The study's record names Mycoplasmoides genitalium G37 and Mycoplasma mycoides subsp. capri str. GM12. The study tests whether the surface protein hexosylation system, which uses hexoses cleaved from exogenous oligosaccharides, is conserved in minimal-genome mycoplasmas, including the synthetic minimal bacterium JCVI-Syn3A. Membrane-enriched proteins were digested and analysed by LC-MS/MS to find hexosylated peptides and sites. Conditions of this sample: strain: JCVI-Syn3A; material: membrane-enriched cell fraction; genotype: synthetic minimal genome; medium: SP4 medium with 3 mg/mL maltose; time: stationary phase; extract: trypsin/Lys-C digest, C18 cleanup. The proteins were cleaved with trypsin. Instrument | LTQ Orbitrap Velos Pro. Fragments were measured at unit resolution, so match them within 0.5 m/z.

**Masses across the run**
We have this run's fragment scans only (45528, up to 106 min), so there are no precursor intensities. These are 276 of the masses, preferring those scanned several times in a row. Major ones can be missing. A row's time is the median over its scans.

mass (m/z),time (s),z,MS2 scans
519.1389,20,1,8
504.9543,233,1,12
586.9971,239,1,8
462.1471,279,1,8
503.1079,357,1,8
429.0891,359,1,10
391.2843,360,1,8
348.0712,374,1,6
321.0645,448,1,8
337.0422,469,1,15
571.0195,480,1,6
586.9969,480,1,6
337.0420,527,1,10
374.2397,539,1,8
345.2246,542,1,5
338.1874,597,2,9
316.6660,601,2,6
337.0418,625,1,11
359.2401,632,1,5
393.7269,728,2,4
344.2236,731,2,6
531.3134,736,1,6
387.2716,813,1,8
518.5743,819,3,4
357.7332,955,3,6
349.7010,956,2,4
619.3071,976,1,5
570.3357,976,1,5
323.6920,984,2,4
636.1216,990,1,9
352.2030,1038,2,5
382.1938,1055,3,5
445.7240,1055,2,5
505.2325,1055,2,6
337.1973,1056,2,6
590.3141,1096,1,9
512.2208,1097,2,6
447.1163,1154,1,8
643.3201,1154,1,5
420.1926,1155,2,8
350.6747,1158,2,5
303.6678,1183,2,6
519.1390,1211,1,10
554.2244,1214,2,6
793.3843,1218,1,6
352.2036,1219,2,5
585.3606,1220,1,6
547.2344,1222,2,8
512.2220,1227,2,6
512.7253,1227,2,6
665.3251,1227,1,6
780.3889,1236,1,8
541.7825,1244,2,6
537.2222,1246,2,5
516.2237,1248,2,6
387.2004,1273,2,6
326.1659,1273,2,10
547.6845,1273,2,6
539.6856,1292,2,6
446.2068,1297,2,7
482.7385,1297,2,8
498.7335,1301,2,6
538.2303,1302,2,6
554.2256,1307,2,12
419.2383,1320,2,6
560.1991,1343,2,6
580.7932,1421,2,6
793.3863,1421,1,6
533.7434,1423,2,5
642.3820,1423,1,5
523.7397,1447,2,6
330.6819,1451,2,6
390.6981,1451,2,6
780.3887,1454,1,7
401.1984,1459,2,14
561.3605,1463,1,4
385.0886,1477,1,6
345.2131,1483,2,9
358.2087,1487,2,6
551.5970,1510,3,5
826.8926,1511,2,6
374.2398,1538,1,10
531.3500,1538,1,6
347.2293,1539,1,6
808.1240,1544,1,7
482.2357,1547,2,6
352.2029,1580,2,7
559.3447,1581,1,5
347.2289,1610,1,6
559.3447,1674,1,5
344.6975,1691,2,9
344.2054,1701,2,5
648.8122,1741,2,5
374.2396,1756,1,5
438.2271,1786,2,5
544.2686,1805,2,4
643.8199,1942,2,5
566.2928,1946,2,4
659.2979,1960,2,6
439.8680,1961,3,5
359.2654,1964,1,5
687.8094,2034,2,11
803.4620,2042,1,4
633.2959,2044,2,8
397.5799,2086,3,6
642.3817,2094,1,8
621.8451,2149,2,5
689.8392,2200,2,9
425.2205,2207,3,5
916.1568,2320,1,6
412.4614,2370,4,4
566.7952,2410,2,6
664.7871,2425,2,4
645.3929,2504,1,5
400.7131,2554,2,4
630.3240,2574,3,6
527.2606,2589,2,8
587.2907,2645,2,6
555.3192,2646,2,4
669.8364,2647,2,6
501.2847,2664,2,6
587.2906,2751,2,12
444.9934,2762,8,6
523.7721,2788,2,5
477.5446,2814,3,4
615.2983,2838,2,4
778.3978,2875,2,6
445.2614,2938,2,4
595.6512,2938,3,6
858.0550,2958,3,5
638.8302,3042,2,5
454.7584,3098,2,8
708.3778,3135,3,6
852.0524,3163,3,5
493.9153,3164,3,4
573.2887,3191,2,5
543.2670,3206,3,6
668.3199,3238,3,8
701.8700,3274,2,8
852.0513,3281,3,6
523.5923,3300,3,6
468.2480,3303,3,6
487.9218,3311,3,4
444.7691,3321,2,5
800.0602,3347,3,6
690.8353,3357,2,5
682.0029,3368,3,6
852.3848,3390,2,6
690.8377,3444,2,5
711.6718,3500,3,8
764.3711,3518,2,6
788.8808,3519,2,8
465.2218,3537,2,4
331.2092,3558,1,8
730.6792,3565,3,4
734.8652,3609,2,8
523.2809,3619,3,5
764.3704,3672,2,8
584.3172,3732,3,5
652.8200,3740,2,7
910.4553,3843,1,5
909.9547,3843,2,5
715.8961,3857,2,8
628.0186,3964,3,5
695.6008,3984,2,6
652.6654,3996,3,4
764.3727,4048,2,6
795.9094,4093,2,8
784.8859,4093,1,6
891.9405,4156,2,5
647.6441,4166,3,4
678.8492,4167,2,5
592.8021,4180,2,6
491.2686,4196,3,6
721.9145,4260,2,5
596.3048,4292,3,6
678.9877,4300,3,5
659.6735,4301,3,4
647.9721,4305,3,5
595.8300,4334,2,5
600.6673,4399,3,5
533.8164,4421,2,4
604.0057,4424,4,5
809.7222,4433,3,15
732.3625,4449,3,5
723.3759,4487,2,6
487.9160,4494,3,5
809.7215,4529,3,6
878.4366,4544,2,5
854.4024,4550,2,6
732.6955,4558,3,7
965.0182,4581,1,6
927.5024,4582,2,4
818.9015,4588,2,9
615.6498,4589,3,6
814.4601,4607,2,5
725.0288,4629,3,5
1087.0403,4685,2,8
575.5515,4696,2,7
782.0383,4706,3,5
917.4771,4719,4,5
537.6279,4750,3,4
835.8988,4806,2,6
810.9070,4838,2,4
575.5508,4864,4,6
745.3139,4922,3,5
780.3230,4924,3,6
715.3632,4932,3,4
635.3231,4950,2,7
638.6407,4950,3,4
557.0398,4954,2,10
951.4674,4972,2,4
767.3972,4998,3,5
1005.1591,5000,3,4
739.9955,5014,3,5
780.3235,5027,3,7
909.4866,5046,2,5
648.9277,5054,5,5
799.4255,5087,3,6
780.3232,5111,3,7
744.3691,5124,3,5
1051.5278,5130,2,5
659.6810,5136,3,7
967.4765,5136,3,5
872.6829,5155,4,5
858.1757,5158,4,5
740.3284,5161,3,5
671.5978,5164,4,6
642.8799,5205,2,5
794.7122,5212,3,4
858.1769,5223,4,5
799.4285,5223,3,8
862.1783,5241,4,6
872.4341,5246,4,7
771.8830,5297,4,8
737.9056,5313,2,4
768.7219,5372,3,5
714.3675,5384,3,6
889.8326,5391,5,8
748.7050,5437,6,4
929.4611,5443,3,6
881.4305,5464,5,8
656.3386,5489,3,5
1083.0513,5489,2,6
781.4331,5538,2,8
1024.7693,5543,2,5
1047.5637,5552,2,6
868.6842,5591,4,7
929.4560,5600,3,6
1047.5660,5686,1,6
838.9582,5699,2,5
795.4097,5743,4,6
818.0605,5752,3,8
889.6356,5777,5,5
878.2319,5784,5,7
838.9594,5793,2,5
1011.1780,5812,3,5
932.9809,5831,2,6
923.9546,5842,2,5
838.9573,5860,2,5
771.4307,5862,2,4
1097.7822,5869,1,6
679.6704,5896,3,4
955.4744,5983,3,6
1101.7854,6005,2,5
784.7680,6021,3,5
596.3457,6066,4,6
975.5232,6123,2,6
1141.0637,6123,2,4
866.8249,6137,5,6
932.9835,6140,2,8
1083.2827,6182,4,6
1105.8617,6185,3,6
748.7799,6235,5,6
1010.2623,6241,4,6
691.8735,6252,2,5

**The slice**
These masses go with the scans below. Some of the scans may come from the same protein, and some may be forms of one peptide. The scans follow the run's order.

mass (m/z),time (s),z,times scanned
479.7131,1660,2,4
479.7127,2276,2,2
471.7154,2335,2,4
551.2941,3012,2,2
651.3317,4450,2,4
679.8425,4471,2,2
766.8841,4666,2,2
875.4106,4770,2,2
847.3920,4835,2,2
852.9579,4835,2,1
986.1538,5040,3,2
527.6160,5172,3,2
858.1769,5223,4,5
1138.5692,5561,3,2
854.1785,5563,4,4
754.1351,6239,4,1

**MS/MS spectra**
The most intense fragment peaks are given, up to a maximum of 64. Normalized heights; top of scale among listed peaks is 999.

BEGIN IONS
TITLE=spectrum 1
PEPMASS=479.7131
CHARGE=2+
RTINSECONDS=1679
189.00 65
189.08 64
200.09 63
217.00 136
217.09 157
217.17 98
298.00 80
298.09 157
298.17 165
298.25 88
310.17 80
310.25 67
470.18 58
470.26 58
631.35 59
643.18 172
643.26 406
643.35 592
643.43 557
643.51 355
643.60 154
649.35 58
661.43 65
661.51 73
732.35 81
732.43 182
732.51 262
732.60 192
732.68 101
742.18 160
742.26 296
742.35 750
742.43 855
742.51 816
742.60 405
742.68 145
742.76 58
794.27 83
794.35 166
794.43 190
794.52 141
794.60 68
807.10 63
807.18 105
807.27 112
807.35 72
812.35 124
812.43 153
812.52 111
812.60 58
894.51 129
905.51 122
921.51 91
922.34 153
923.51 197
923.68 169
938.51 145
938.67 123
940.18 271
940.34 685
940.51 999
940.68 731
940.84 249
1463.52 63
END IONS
Sequences that fit:
1. DTVDM[Oxidation]AYK	0.90
From: L-lactate dehydrogenase (ldh, P62054, Mycoplasma mycoides)
Peak annotations: 189.00 a2, 200.09 b2-17, 217.09 b2, 298.17 b3-18, 310.17 y2, 631.35 b6-18, 643.35 y5, 649.35 b6, 742.43 y6, 794.43 b7-18, 812.43 b7

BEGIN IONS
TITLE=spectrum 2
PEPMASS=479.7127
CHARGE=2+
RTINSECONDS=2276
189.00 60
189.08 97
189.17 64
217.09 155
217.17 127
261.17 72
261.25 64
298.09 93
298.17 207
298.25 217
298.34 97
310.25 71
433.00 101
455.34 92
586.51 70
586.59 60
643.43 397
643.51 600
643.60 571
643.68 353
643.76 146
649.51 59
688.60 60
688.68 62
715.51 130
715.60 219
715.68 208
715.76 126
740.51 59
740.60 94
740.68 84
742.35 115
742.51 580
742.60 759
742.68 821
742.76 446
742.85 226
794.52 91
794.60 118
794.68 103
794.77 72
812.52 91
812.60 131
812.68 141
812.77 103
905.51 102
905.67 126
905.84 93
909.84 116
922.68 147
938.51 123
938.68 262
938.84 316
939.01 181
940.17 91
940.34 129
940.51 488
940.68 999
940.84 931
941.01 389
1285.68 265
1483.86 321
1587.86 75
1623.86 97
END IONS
Same precursor as scan 1, but 10 min later. Recurring here: scan 1's b2, b6, b7, y2, y5 and y6.
Sequences that fit:
1. DTVDM[Oxidation]AYK	0.90
From: L-lactate dehydrogenase (ldh, P62054, Mycoplasma mycoides)
Peak annotations: 189.17 a2, 217.17 b2, 298.25 b3-18, 310.25 y2, 643.51 y5, 649.51 b6, 742.68 y6, 794.60 b7-18, 812.68 b7

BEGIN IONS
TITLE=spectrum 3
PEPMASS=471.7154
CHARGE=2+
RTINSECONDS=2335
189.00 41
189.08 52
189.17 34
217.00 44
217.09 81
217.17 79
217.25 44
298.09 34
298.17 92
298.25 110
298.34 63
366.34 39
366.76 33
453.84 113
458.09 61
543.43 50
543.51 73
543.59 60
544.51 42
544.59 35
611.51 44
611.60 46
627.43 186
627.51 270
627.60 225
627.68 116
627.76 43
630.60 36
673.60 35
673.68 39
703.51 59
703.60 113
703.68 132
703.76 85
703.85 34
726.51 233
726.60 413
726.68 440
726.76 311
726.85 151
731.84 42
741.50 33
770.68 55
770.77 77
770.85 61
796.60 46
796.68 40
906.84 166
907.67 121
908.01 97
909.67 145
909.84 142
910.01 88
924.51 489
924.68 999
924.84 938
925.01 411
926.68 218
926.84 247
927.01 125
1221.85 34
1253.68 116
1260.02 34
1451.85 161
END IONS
Relative to scan 2, the neutral mass is about 15.99 Da lighter. Shared peaks include that scan's b2. Shifted by that mass: that scan's b7 to 796.60, y5 to 627.51, y6 to 726.68.
Sequences that fit:
1. DTVDMAYK	0.90
From: L-lactate dehydrogenase (ldh, P62054, Mycoplasma mycoides)
Peak annotations: 217.09 b2, 298.25 b3-18, 627.51 y5, 726.68 y6, 796.60 b7

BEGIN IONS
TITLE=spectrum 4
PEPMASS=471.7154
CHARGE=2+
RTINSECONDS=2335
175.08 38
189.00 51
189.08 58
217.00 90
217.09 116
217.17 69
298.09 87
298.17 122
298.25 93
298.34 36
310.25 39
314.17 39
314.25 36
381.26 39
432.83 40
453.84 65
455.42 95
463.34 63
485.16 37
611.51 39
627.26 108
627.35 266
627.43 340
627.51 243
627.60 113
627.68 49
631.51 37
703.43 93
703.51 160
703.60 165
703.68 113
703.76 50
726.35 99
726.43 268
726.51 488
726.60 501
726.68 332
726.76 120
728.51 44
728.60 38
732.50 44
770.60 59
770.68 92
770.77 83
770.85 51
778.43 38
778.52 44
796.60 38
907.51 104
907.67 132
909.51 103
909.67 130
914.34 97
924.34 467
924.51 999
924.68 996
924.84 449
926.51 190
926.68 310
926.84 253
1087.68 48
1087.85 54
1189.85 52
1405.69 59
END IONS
Same precursor as scan 3 and at about the same time. The peaks in common include that scan's b2, b7, y5 and y6.
Sequences that fit:
1. DTVDMAYK	0.90
From: L-lactate dehydrogenase (ldh, P62054, Mycoplasma mycoides)
Peak annotations: 189.08 a2, 217.09 b2, 298.17 b3-18, 310.25 y2, 314.25 y5^2, 381.26 y3, 627.43 y5, 726.60 y6, 778.52 b7-18, 796.60 b7

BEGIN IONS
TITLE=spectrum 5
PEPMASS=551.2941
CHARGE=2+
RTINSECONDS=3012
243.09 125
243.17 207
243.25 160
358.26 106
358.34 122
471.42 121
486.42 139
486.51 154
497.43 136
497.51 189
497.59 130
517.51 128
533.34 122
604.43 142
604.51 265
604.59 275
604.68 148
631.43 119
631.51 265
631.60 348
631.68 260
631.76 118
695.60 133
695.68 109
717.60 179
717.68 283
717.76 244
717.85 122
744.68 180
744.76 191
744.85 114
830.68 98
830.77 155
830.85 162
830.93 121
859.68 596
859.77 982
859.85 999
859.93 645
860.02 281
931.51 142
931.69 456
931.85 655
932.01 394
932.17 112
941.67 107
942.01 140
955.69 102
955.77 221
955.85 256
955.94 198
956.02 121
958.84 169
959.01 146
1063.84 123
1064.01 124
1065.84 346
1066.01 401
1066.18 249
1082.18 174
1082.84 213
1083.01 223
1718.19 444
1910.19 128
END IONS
Sequences that fit:
1. LEDLDQIQK	0.35
2. something else	0.65
From: L-lactate dehydrogenase (ldh, P62054, Mycoplasma mycoides), if the peptide is right
Peak annotations: 243.25 b2, 358.34 b3, 471.42 b4, 631.60 y5, 744.76 y6, 859.85 y7, 955.85 b8

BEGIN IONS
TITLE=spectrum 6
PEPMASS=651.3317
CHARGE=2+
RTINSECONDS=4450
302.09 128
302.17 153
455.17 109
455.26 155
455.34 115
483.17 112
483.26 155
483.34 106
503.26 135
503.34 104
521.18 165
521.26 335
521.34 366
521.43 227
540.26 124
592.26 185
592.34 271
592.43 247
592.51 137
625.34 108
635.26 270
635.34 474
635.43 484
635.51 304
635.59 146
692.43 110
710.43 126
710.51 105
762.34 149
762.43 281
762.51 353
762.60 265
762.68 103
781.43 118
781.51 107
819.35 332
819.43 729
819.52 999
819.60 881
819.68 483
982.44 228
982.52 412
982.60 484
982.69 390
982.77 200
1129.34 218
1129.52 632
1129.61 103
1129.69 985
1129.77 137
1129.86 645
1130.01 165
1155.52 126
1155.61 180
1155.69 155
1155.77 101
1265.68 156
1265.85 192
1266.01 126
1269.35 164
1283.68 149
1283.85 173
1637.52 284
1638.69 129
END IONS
Sequences that fit:
1. ATFYGIGAC[Carbamidomethyl]LTK	0.99
From: L-lactate dehydrogenase (ldh, P62054, Mycoplasma mycoides)
Peak annotations: 302.17 b3-18, 455.26 a4, 483.26 b4, 503.26 y4-18, 521.34 y4, 540.26 b5, 592.34 y5, 635.43 b6-18, 692.43 b7-18, 710.43 b7, 762.51 y7, 781.43 b8, 819.52 y8, 982.60 y9, 1129.69 y10, 1155.61 b11

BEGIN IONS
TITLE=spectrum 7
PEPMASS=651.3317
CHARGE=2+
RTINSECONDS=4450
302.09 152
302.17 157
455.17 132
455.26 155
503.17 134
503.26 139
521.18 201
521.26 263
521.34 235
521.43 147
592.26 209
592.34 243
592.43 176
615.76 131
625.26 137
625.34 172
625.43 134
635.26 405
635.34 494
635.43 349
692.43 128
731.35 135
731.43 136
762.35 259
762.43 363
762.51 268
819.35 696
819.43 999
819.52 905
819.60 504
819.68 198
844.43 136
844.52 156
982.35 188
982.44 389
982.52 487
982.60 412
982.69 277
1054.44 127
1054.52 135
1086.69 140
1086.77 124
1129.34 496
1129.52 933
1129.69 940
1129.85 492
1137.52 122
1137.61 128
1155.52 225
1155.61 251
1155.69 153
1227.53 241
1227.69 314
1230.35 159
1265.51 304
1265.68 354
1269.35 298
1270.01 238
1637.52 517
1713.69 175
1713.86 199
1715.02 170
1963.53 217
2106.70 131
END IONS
Same precursor as scan 6 and at about the same time. Recurring here: scan 6's b11, y4, y5, y7, y8, y9 and y10.
Sequences that fit:
1. ATFYGIGAC[Carbamidomethyl]LTK	0.99
From: L-lactate dehydrogenase (ldh, P62054, Mycoplasma mycoides)
Peak annotations: 302.17 b3-18, 455.26 a4, 503.26 y4-18, 521.26 y4, 592.34 y5, 615.76 y11^2, 625.34 a6, 635.34 b6-18, 692.43 b7-18, 762.43 y7, 819.43 y8, 982.52 y9, 1054.52 b10, 1129.69 y10, 1137.61 b11-18, 1155.61 b11

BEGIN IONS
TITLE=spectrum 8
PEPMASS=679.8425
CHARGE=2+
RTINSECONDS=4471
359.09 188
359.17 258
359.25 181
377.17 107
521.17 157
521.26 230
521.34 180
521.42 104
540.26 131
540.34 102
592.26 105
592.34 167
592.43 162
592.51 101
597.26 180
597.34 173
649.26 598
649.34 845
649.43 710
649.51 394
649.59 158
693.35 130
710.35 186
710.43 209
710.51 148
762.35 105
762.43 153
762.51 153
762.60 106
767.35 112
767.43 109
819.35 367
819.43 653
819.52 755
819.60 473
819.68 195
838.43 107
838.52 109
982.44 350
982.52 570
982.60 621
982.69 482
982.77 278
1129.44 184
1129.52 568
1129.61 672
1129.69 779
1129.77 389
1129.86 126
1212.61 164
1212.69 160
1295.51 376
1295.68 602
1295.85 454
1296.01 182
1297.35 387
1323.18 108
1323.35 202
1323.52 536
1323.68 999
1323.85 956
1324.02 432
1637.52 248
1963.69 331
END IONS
Compared with scan 6, this peptide measures about 57.02 Da heavier. The peaks in common include that scan's y4, y5, y7, y8, y9 and y10. Moved by the same mass: that scan's b4 to 540.26, b5 to 597.26, b7 to 767.35, b8 to 838.52, b11 to 1212.61.
Sequences that fit:
1. [Carbamidomethyl]-ATFYGIGAC[Carbamidomethyl]LTK	0.60
2. something else	0.40
From: L-lactate dehydrogenase (ldh, P62054, Mycoplasma mycoides), if the peptide is right
Peak annotations: 359.17 b3-18, 377.17 b3, 521.26 y4, 540.26 b4, 592.34 y5, 597.26 b5, 649.34 y6, 710.43 b6, 762.43 y7, 767.35 b7, 819.52 y8, 838.52 b8, 982.60 y9, 1129.69 y10, 1212.61 b11

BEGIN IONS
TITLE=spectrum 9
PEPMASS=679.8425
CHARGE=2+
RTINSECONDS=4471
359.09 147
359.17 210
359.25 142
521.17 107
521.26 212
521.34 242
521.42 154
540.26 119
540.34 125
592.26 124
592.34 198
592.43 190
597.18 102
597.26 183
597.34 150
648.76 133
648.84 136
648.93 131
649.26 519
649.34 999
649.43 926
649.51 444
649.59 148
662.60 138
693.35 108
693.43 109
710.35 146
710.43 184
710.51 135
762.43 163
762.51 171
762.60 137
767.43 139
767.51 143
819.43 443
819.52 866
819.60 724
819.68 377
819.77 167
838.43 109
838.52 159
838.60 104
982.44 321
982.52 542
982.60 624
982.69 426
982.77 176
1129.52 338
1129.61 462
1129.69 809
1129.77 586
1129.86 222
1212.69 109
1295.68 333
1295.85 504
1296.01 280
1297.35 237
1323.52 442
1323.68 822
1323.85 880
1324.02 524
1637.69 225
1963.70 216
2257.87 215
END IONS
Against scan 6, this peptide measures about 57.02 Da heavier. The peaks in common include that scan's y4, y5, y7, y8, y9 and y10. Shifted by that mass: scan 6's b4 to 540.34, b5 to 597.26, b7 to 767.51, b8 to 838.52, b11 to 1212.69.
Sequences that fit:
1. [Carbamidomethyl]-ATFYGIGAC[Carbamidomethyl]LTK	0.55
2. something else	0.45
From: L-lactate dehydrogenase (ldh, P62054, Mycoplasma mycoides), if the peptide is right
Peak annotations: 359.17 b3-18, 521.34 y4, 540.34 b4, 592.34 y5, 597.26 b5, 649.34 y6, 710.43 b6, 762.51 y7, 767.51 b7, 819.52 y8, 838.52 b8, 982.60 y9, 1129.69 y10, 1212.69 b11

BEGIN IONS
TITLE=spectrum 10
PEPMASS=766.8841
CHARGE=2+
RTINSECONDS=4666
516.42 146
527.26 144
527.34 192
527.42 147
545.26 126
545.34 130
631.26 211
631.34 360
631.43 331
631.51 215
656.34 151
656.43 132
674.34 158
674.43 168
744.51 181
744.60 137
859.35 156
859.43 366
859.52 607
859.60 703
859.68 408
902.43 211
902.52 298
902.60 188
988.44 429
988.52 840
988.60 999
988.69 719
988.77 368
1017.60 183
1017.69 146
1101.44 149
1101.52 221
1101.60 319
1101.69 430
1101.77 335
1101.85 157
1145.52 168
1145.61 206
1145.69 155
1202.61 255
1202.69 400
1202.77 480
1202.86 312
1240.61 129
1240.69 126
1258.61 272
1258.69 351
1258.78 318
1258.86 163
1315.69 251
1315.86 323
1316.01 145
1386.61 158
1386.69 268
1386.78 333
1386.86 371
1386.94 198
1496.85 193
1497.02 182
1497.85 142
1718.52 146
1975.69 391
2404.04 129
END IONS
Sequences that fit:
1. GC[Carbamidomethyl]LTLEDLDQIQK	0.99
From: L-lactate dehydrogenase (ldh, P62054, Mycoplasma mycoides)
Peak annotations: 516.42 y4, 527.34 b5-18, 545.34 b5, 631.34 y5, 656.34 b6-18, 674.43 b6, 744.51 y6, 859.60 y7, 902.52 b8, 988.60 y8, 1017.60 b9, 1101.69 y9, 1145.61 b10, 1202.77 y10, 1240.61 b11-18, 1258.69 b11, 1315.86 y11, 1386.86 b12

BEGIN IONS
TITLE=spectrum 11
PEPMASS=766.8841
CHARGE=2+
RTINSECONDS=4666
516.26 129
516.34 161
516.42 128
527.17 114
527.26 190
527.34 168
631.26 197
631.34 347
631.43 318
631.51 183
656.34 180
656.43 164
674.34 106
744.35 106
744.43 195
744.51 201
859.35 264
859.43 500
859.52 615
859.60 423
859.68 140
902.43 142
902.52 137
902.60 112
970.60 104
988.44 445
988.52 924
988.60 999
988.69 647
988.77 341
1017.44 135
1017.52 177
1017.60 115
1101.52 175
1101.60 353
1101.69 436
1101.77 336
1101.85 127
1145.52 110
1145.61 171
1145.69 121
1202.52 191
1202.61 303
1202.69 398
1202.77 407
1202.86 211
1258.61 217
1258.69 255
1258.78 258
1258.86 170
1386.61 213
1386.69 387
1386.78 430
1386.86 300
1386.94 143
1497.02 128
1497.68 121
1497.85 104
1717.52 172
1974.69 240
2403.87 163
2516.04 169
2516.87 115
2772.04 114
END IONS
Same precursor as scan 10 and at about the same time. The peaks in common include scan 10's b12, y4, y5, y6, y7, y8, y9 and y10.
Sequences that fit:
1. GC[Carbamidomethyl]LTLEDLDQIQK	0.99
From: L-lactate dehydrogenase (ldh, P62054, Mycoplasma mycoides)
Peak annotations: 516.34 y4, 527.26 b5-18, 631.34 y5, 656.34 b6-18, 674.34 b6, 744.51 y6, 859.52 y7, 902.43 b8, 970.60 y8-18, 988.60 y8, 1017.52 b9, 1101.69 y9, 1145.61 b10, 1202.77 y10, 1258.78 b11, 1386.78 b12

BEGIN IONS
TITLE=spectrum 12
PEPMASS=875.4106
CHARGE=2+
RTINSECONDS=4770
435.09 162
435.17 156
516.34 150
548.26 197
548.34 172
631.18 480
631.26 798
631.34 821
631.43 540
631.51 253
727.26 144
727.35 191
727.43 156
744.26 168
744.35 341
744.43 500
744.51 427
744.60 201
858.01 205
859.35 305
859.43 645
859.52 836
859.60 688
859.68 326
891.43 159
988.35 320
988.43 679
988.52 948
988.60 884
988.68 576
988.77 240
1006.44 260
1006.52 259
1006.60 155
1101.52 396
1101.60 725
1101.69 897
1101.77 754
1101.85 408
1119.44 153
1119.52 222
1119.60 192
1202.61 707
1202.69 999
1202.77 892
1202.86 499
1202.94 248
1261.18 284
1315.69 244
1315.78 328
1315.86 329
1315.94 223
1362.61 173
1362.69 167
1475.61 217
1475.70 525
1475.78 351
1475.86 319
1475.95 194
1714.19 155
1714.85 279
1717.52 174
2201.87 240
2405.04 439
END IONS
Against scan 10, the neutral mass is about 217.05 Da heavier. The peaks in common include that scan's y4, y5, y6, y7, y8, y9, y10 and y11. Moved by the same mass: that scan's b6 to 891.43 (b7 here), b8 to 1119.52 (b9 here), b10 to 1362.61 (b11 here).
Sequences that fit:
1. [Carbamidomethyl]-C[Carbamidomethyl]GC[Carbamidomethyl]LTLEDLDQIQK	0.70
2. something else	0.30
From: L-lactate dehydrogenase (ldh, P62054, Mycoplasma mycoides), if the peptide is right
Peak annotations: 435.09 b3, 516.34 y4, 548.26 b4, 631.34 y5, 727.35 y6-17, 744.43 y6, 859.52 y7, 891.43 b7, 988.52 y8, 1006.44 b8, 1101.69 y9, 1119.52 b9, 1202.69 y10, 1315.86 y11, 1362.61 b11, 1475.78 y12

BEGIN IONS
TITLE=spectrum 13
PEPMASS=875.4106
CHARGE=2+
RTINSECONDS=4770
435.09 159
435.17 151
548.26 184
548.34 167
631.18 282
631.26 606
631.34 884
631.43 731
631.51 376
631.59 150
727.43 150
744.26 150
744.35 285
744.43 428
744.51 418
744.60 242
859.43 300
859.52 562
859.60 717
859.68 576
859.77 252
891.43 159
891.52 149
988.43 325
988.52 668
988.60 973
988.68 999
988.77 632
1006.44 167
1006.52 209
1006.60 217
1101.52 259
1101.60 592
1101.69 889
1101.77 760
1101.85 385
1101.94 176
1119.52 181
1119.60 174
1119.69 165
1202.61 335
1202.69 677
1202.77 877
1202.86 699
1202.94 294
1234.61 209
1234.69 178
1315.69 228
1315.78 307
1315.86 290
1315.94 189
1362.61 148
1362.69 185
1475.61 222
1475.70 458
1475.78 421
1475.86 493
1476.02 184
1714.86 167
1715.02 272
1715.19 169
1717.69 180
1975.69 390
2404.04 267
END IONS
Against scan 10, this peptide measures about 217.05 Da heavier. Shared peaks include that scan's y5, y6, y7, y8, y9, y10 and y11. Shifted by that mass: scan 10's b6 to 891.43 (b7 here), b8 to 1119.52 (b9 here), b9 to 1234.61 (b10 here), b10 to 1362.69 (b11 here).
Sequences that fit:
1. [Carbamidomethyl]-C[Carbamidomethyl]GC[Carbamidomethyl]LTLEDLDQIQK	0.75
2. something else	0.25
From: L-lactate dehydrogenase (ldh, P62054, Mycoplasma mycoides), if the peptide is right
Peak annotations: 435.09 b3, 548.26 b4, 631.43 y5, 727.43 y6-17, 744.43 y6, 859.60 y7, 891.43 b7, 988.68 y8, 1006.60 b8, 1101.69 y9, 1119.52 b9, 1202.77 y10, 1234.61 b10, 1315.78 y11, 1362.69 b11, 1475.86 y12

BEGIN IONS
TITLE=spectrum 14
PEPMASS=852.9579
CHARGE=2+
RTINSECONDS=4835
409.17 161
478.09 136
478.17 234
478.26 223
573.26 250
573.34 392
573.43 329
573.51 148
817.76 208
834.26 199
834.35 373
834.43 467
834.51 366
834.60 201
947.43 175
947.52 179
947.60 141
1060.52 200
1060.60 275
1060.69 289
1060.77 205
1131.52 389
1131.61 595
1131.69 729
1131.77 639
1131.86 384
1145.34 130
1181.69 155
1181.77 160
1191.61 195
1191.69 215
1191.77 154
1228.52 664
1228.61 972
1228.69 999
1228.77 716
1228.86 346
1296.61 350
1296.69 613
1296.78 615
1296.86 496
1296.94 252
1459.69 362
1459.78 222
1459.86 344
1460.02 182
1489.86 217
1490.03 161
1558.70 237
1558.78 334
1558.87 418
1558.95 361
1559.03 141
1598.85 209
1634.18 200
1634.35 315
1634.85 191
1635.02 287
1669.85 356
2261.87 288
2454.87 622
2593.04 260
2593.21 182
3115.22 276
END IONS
Sequences that fit:
1. SQANIMGRPILDYVK	0.90
From: L-lactate dehydrogenase (ldh, P62054, Mycoplasma mycoides)
Peak annotations: 409.17 y3, 478.17 b9^2, 1060.69 y9, 1181.77 b11, 1191.69 y10, 1296.78 b12, 1459.69 b13, 1489.86 y13, 1558.87 b14

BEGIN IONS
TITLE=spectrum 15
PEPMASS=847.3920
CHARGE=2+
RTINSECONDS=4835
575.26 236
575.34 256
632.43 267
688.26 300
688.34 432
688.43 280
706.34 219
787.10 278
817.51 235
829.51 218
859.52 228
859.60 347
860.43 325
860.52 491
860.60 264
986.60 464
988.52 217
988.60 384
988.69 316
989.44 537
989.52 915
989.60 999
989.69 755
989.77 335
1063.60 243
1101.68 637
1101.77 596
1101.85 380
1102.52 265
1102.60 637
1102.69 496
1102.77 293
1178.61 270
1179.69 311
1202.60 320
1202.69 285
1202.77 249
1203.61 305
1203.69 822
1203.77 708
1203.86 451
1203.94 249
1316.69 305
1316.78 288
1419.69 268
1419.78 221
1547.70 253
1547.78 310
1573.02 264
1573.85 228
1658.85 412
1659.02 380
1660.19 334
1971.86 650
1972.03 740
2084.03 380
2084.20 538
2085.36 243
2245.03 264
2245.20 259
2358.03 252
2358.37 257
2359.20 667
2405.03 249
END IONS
Sequences that fit:
1. C[Carbamidomethyl]GC[Carbamidomethyl]LTLEDLDQ[Deamidated]IQK	0.30
2. C[Carbamidomethyl]GC[Carbamidomethyl]LTLEDLDQIQ[Deamidated]K	0.05
3. something else	0.65
From: L-lactate dehydrogenase (ldh, P62054, Mycoplasma mycoides), if the peptide is right
Peak annotations under the best match: 575.34 b5-17, 632.43 y5, 688.43 b6-17, 860.52 y7, 989.60 y8, 1102.60 y9, 1203.69 y10, 1316.69 y11, 1419.69 b12, 1547.78 b13

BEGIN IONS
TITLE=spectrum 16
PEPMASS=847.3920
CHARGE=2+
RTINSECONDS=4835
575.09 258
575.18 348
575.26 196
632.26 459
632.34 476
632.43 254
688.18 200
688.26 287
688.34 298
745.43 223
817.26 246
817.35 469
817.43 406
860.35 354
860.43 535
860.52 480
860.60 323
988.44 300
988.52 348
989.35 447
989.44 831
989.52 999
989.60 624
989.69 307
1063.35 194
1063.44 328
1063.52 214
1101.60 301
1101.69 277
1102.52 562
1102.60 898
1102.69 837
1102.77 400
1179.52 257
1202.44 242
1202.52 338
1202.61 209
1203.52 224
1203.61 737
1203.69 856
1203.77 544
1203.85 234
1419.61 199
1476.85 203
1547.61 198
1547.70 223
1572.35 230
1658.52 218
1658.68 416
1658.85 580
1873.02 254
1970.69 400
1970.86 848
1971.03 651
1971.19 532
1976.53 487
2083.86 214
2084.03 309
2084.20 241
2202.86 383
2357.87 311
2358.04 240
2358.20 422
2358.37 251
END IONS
Against scan 10, this peptide measures about 161.02 Da heavier. Shifted by that mass: that scan's b11 to 1419.61 (b12 here), b12 to 1547.70 (b13 here), y11 to 1476.85 (y12 here).
Sequences that fit:
1. C[Carbamidomethyl]GC[Carbamidomethyl]LTLEDLDQ[Deamidated]IQK	0.75
2. C[Carbamidomethyl]GC[Carbamidomethyl]LTLEDLDQIQ[Deamidated]K	0.10
3. something else	0.15
From: L-lactate dehydrogenase (ldh, P62054, Mycoplasma mycoides)
Peak annotations under the best match: 575.26 b5-17, 632.34 y5, 688.34 b6-17, 745.43 y6, 860.43 y7, 989.52 y8, 1102.60 y9, 1203.69 y10, 1419.61 b12, 1476.85 y12, 1547.70 b13

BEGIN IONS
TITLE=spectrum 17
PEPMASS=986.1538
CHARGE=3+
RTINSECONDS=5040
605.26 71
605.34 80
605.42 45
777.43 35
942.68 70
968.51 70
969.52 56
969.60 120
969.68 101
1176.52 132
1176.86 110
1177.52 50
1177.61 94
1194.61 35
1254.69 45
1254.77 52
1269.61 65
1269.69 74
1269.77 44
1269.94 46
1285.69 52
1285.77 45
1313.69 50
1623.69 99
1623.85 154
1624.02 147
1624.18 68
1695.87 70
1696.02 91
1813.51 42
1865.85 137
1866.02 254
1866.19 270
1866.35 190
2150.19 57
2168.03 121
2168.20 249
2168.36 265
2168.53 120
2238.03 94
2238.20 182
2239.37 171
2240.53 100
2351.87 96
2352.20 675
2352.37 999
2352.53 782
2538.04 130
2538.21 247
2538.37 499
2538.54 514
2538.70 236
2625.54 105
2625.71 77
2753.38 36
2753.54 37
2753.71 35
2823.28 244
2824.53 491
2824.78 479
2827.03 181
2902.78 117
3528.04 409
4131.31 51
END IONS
Sequences that fit: no peptide assigned

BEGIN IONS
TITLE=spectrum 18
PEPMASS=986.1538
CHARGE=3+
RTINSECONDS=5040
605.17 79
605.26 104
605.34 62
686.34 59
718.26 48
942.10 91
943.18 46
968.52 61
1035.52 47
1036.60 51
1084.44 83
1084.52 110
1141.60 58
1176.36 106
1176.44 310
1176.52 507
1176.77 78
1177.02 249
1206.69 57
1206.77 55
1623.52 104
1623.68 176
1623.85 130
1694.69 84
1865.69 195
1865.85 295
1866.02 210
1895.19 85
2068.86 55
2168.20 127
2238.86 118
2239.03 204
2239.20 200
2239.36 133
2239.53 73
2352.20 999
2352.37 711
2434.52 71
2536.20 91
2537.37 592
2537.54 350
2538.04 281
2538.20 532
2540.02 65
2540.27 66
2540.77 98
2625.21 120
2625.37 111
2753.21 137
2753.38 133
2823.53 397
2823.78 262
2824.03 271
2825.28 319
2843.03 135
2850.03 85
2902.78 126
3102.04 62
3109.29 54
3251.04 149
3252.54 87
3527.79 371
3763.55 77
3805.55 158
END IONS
Sequences that fit:
1. LNVKPESVQAYVAGEHGDSSVAIWSQAN	0.45
2. something else	0.55
From: L-lactate dehydrogenase (ldh, P62054, Mycoplasma mycoides), if the peptide is right
Peak annotations: 605.26 y5, 686.34 y13^2, 718.26 y6, 942.10 b27^3, 1036.60 y20-18^2, 1084.52 b21^2, 1176.52 b23^2, 2068.86 b20, 2168.20 b21, 2239.03 b22, 2352.20 b23, 2538.04 b24, 2625.21 b25, 2753.21 b26, 2843.03 y27

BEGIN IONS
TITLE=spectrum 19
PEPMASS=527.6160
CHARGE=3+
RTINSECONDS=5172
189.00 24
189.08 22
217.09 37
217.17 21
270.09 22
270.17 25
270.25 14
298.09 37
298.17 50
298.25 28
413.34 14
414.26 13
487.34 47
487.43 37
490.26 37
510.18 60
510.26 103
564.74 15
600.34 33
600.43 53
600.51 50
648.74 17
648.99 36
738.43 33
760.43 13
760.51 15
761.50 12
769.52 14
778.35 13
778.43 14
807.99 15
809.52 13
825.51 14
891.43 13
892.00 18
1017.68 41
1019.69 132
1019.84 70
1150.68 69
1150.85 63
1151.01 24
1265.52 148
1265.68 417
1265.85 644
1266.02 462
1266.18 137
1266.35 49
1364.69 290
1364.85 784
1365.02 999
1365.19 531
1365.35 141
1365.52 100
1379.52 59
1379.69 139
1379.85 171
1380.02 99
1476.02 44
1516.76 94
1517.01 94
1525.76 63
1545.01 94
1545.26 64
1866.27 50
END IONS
Sequences that fit:
1. DTVDMAYK[Carbamidomethyl]IINLK	0.40
2. something else	0.60
From: L-lactate dehydrogenase (ldh, P62054, Mycoplasma mycoides), if the peptide is right
Peak annotations: 189.08 a2, 217.09 b2, 298.17 b3-18, 487.34 y4, 510.26 y8^2, 600.43 y5, 1019.69 y8, 1150.68 y9, 1265.85 y10, 1365.02 y11

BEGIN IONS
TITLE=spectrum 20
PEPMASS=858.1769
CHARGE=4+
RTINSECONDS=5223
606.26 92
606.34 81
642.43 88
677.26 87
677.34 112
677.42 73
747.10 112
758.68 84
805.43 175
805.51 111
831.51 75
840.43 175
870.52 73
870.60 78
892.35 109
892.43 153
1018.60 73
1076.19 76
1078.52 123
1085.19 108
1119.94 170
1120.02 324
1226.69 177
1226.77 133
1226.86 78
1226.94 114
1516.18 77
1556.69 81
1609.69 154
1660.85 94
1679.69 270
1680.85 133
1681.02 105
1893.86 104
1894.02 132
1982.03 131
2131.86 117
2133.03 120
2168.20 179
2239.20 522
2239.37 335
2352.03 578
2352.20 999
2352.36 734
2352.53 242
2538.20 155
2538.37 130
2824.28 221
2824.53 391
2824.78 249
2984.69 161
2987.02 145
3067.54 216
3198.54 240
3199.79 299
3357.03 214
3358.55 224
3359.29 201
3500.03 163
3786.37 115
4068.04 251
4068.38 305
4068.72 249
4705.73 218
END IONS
Sequences that fit:
1. LNVKPESVQAYVAGEHGDSSVAIWSQANIM[Oxidation]GR	0.90
From: L-lactate dehydrogenase (ldh, P62054, Mycoplasma mycoides)
Peak annotations: 606.26 y5, 677.34 y6, 747.10 b22^3, 805.43 y7, 870.52 b25-17^3, 892.43 y8, 1078.52 y9, 1120.02 b22^2, 1982.03 b19, 2168.20 b21, 2239.20 b22, 2352.20 b23, 2538.20 b24, 2824.53 b27, 3198.54 b30

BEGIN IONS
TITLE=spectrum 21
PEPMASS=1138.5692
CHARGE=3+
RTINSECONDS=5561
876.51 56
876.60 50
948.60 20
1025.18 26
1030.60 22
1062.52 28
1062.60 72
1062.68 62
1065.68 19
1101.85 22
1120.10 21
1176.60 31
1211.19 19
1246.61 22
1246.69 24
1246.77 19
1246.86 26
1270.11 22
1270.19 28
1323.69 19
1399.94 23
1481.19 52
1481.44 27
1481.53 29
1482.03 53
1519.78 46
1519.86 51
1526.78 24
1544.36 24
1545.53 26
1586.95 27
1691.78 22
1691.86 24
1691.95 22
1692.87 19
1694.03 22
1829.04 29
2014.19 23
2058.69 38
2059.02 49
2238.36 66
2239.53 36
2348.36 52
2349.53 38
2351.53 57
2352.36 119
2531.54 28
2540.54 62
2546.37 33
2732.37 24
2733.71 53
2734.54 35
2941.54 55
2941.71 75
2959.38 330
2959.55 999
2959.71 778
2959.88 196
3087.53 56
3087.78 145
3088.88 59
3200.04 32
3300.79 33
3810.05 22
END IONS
Relative to scan 20, the neutral mass is about 15.99 Da lighter. Recurring here: that scan's b22^2 and b23. Shifted by that mass: scan 20's y8 to 876.51, y9 to 1062.60.
Sequences that fit:
1. LNVKPESVQAYVAGEHGDSSVAIWSQANIMGR	0.90
From: L-lactate dehydrogenase (ldh, P62054, Mycoplasma mycoides)
Peak annotations: 876.51 y8, 1062.60 y9, 1120.10 b22^2, 1176.60 b23^2, 1246.86 y11, 1270.11 b24^2, 1399.94 b13, 1519.86 y14, 1544.36 y29^2, 1691.86 y16, 1829.04 y17, 2348.36 y22, 2349.53 y22+i, 2352.36 b23, 2941.54 y28-18, 2959.55 y28, 3087.78 y29, 3088.88 y29+i, 3300.79 y31

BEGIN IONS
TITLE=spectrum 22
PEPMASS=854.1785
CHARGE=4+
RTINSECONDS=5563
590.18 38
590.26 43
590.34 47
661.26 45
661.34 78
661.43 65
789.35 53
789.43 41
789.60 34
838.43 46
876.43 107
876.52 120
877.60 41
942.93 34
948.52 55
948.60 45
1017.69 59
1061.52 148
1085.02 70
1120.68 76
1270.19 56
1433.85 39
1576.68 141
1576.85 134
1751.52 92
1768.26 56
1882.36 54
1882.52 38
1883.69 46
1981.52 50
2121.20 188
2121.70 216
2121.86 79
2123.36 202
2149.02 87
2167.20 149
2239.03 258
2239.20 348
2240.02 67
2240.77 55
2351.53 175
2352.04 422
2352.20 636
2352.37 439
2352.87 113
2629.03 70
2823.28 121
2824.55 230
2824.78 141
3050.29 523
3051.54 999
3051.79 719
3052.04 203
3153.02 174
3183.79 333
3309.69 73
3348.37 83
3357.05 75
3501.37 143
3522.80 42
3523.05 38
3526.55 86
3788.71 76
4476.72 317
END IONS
Relative to scan 20, this peptide measures about 15.99 Da lighter. Recurring here: that scan's b22, b23 and b27. Shifted by that mass: that scan's y5 to 590.34, y6 to 661.34, y7 to 789.35, y8 to 876.52.
Sequences that fit:
1. LNVKPESVQAYVAGEHGDSSVAIWSQANIMGR	0.55
2. something else	0.45
From: L-lactate dehydrogenase (ldh, P62054, Mycoplasma mycoides), if the peptide is right
Peak annotations: 590.34 y5, 661.34 y6, 789.35 y7, 876.52 y8, 877.60 y8+i, 1061.52 b30^3, 2167.20 y21-18, 2239.20 b22, 2240.02 b22+i, 2352.20 b23, 2824.55 b27, 3051.54 b29

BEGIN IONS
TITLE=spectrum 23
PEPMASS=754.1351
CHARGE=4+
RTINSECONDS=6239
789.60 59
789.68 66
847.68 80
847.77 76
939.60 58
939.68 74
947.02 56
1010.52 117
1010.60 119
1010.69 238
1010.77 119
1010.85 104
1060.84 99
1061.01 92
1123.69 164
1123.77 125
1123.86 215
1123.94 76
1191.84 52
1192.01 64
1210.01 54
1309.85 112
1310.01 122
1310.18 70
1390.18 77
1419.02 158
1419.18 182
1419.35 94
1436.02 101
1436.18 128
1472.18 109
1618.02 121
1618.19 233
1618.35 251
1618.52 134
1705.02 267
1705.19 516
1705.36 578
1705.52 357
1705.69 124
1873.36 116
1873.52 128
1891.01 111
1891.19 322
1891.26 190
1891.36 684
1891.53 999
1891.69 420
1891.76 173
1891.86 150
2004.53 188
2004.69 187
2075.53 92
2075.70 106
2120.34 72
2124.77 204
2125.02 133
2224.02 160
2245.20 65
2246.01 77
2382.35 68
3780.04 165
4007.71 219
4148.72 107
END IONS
Sequences that fit:
1. VAGEHGDSSVAIWSQANIMGRPILDYVK	0.90
From: L-lactate dehydrogenase (ldh, P62054, Mycoplasma mycoides)
Peak annotations: 789.68 b16-18^2, 847.68 y7, 939.68 b10, 1010.69 b11, 1060.84 y9, 1123.86 b12, 1192.01 y10, 1310.01 b13, 1419.18 y12, 1472.18 y13-18, 1618.35 y14, 1705.36 y15, 1873.36 y16-18, 1891.36 y16, 2004.53 y17, 2075.53 y18

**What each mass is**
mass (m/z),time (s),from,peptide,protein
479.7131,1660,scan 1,DTVDM[Oxidation]AYK,ldh
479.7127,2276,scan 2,DTVDM[Oxidation]AYK,ldh
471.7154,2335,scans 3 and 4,DTVDMAYK,ldh
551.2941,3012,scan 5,LEDLDQIQK (only a guess),"ldh, if the peptide is right"
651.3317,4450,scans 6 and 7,ATFYGIGAC[Carbamidomethyl]LTK,ldh
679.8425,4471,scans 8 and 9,[Carbamidomethyl]-ATFYGIGAC[Carbamidomethyl]LTK (uncertain),"ldh, if the peptide is right"
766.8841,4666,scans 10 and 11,GC[Carbamidomethyl]LTLEDLDQIQK,ldh
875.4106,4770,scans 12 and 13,[Carbamidomethyl]-C[Carbamidomethyl]GC[Carbamidomethyl]LTLEDLDQIQK (uncertain),"ldh, if the peptide is right"
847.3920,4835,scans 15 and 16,C[Carbamidomethyl]GC[Carbamidomethyl]LTLEDLDQ[Deamidated]IQK (site uncertain),ldh
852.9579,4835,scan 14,SQANIMGRPILDYVK,ldh
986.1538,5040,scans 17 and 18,LNVKPESVQAYVAGEHGDSSVAIWSQAN (only a guess),"ldh, if the peptide is right"
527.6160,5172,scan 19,DTVDMAYK[Carbamidomethyl]IINLK (only a guess),"ldh, if the peptide is right"
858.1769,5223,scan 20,LNVKPESVQAYVAGEHGDSSVAIWSQANIM[Oxidation]GR,ldh
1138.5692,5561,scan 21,LNVKPESVQAYVAGEHGDSSVAIWSQANIMGR,ldh
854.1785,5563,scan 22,LNVKPESVQAYVAGEHGDSSVAIWSQANIMGR (uncertain),"ldh, if the peptide is right"
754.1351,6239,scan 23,VAGEHGDSSVAIWSQANIMGRPILDYVK,ldh

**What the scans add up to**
- Scans 1, 2, 3, 4, 6, 7, 10, 11, 14, 16, 20, 21 and 23: 7 peptides of L-lactate dehydrogenase (ldh, P62054, Mycoplasma mycoides). These scans cover residues 164-224 and 231-242 of its 318 residues. Scans 5, 8, 9, 12, 13, 15, 18, 19 and 22 may belong here too.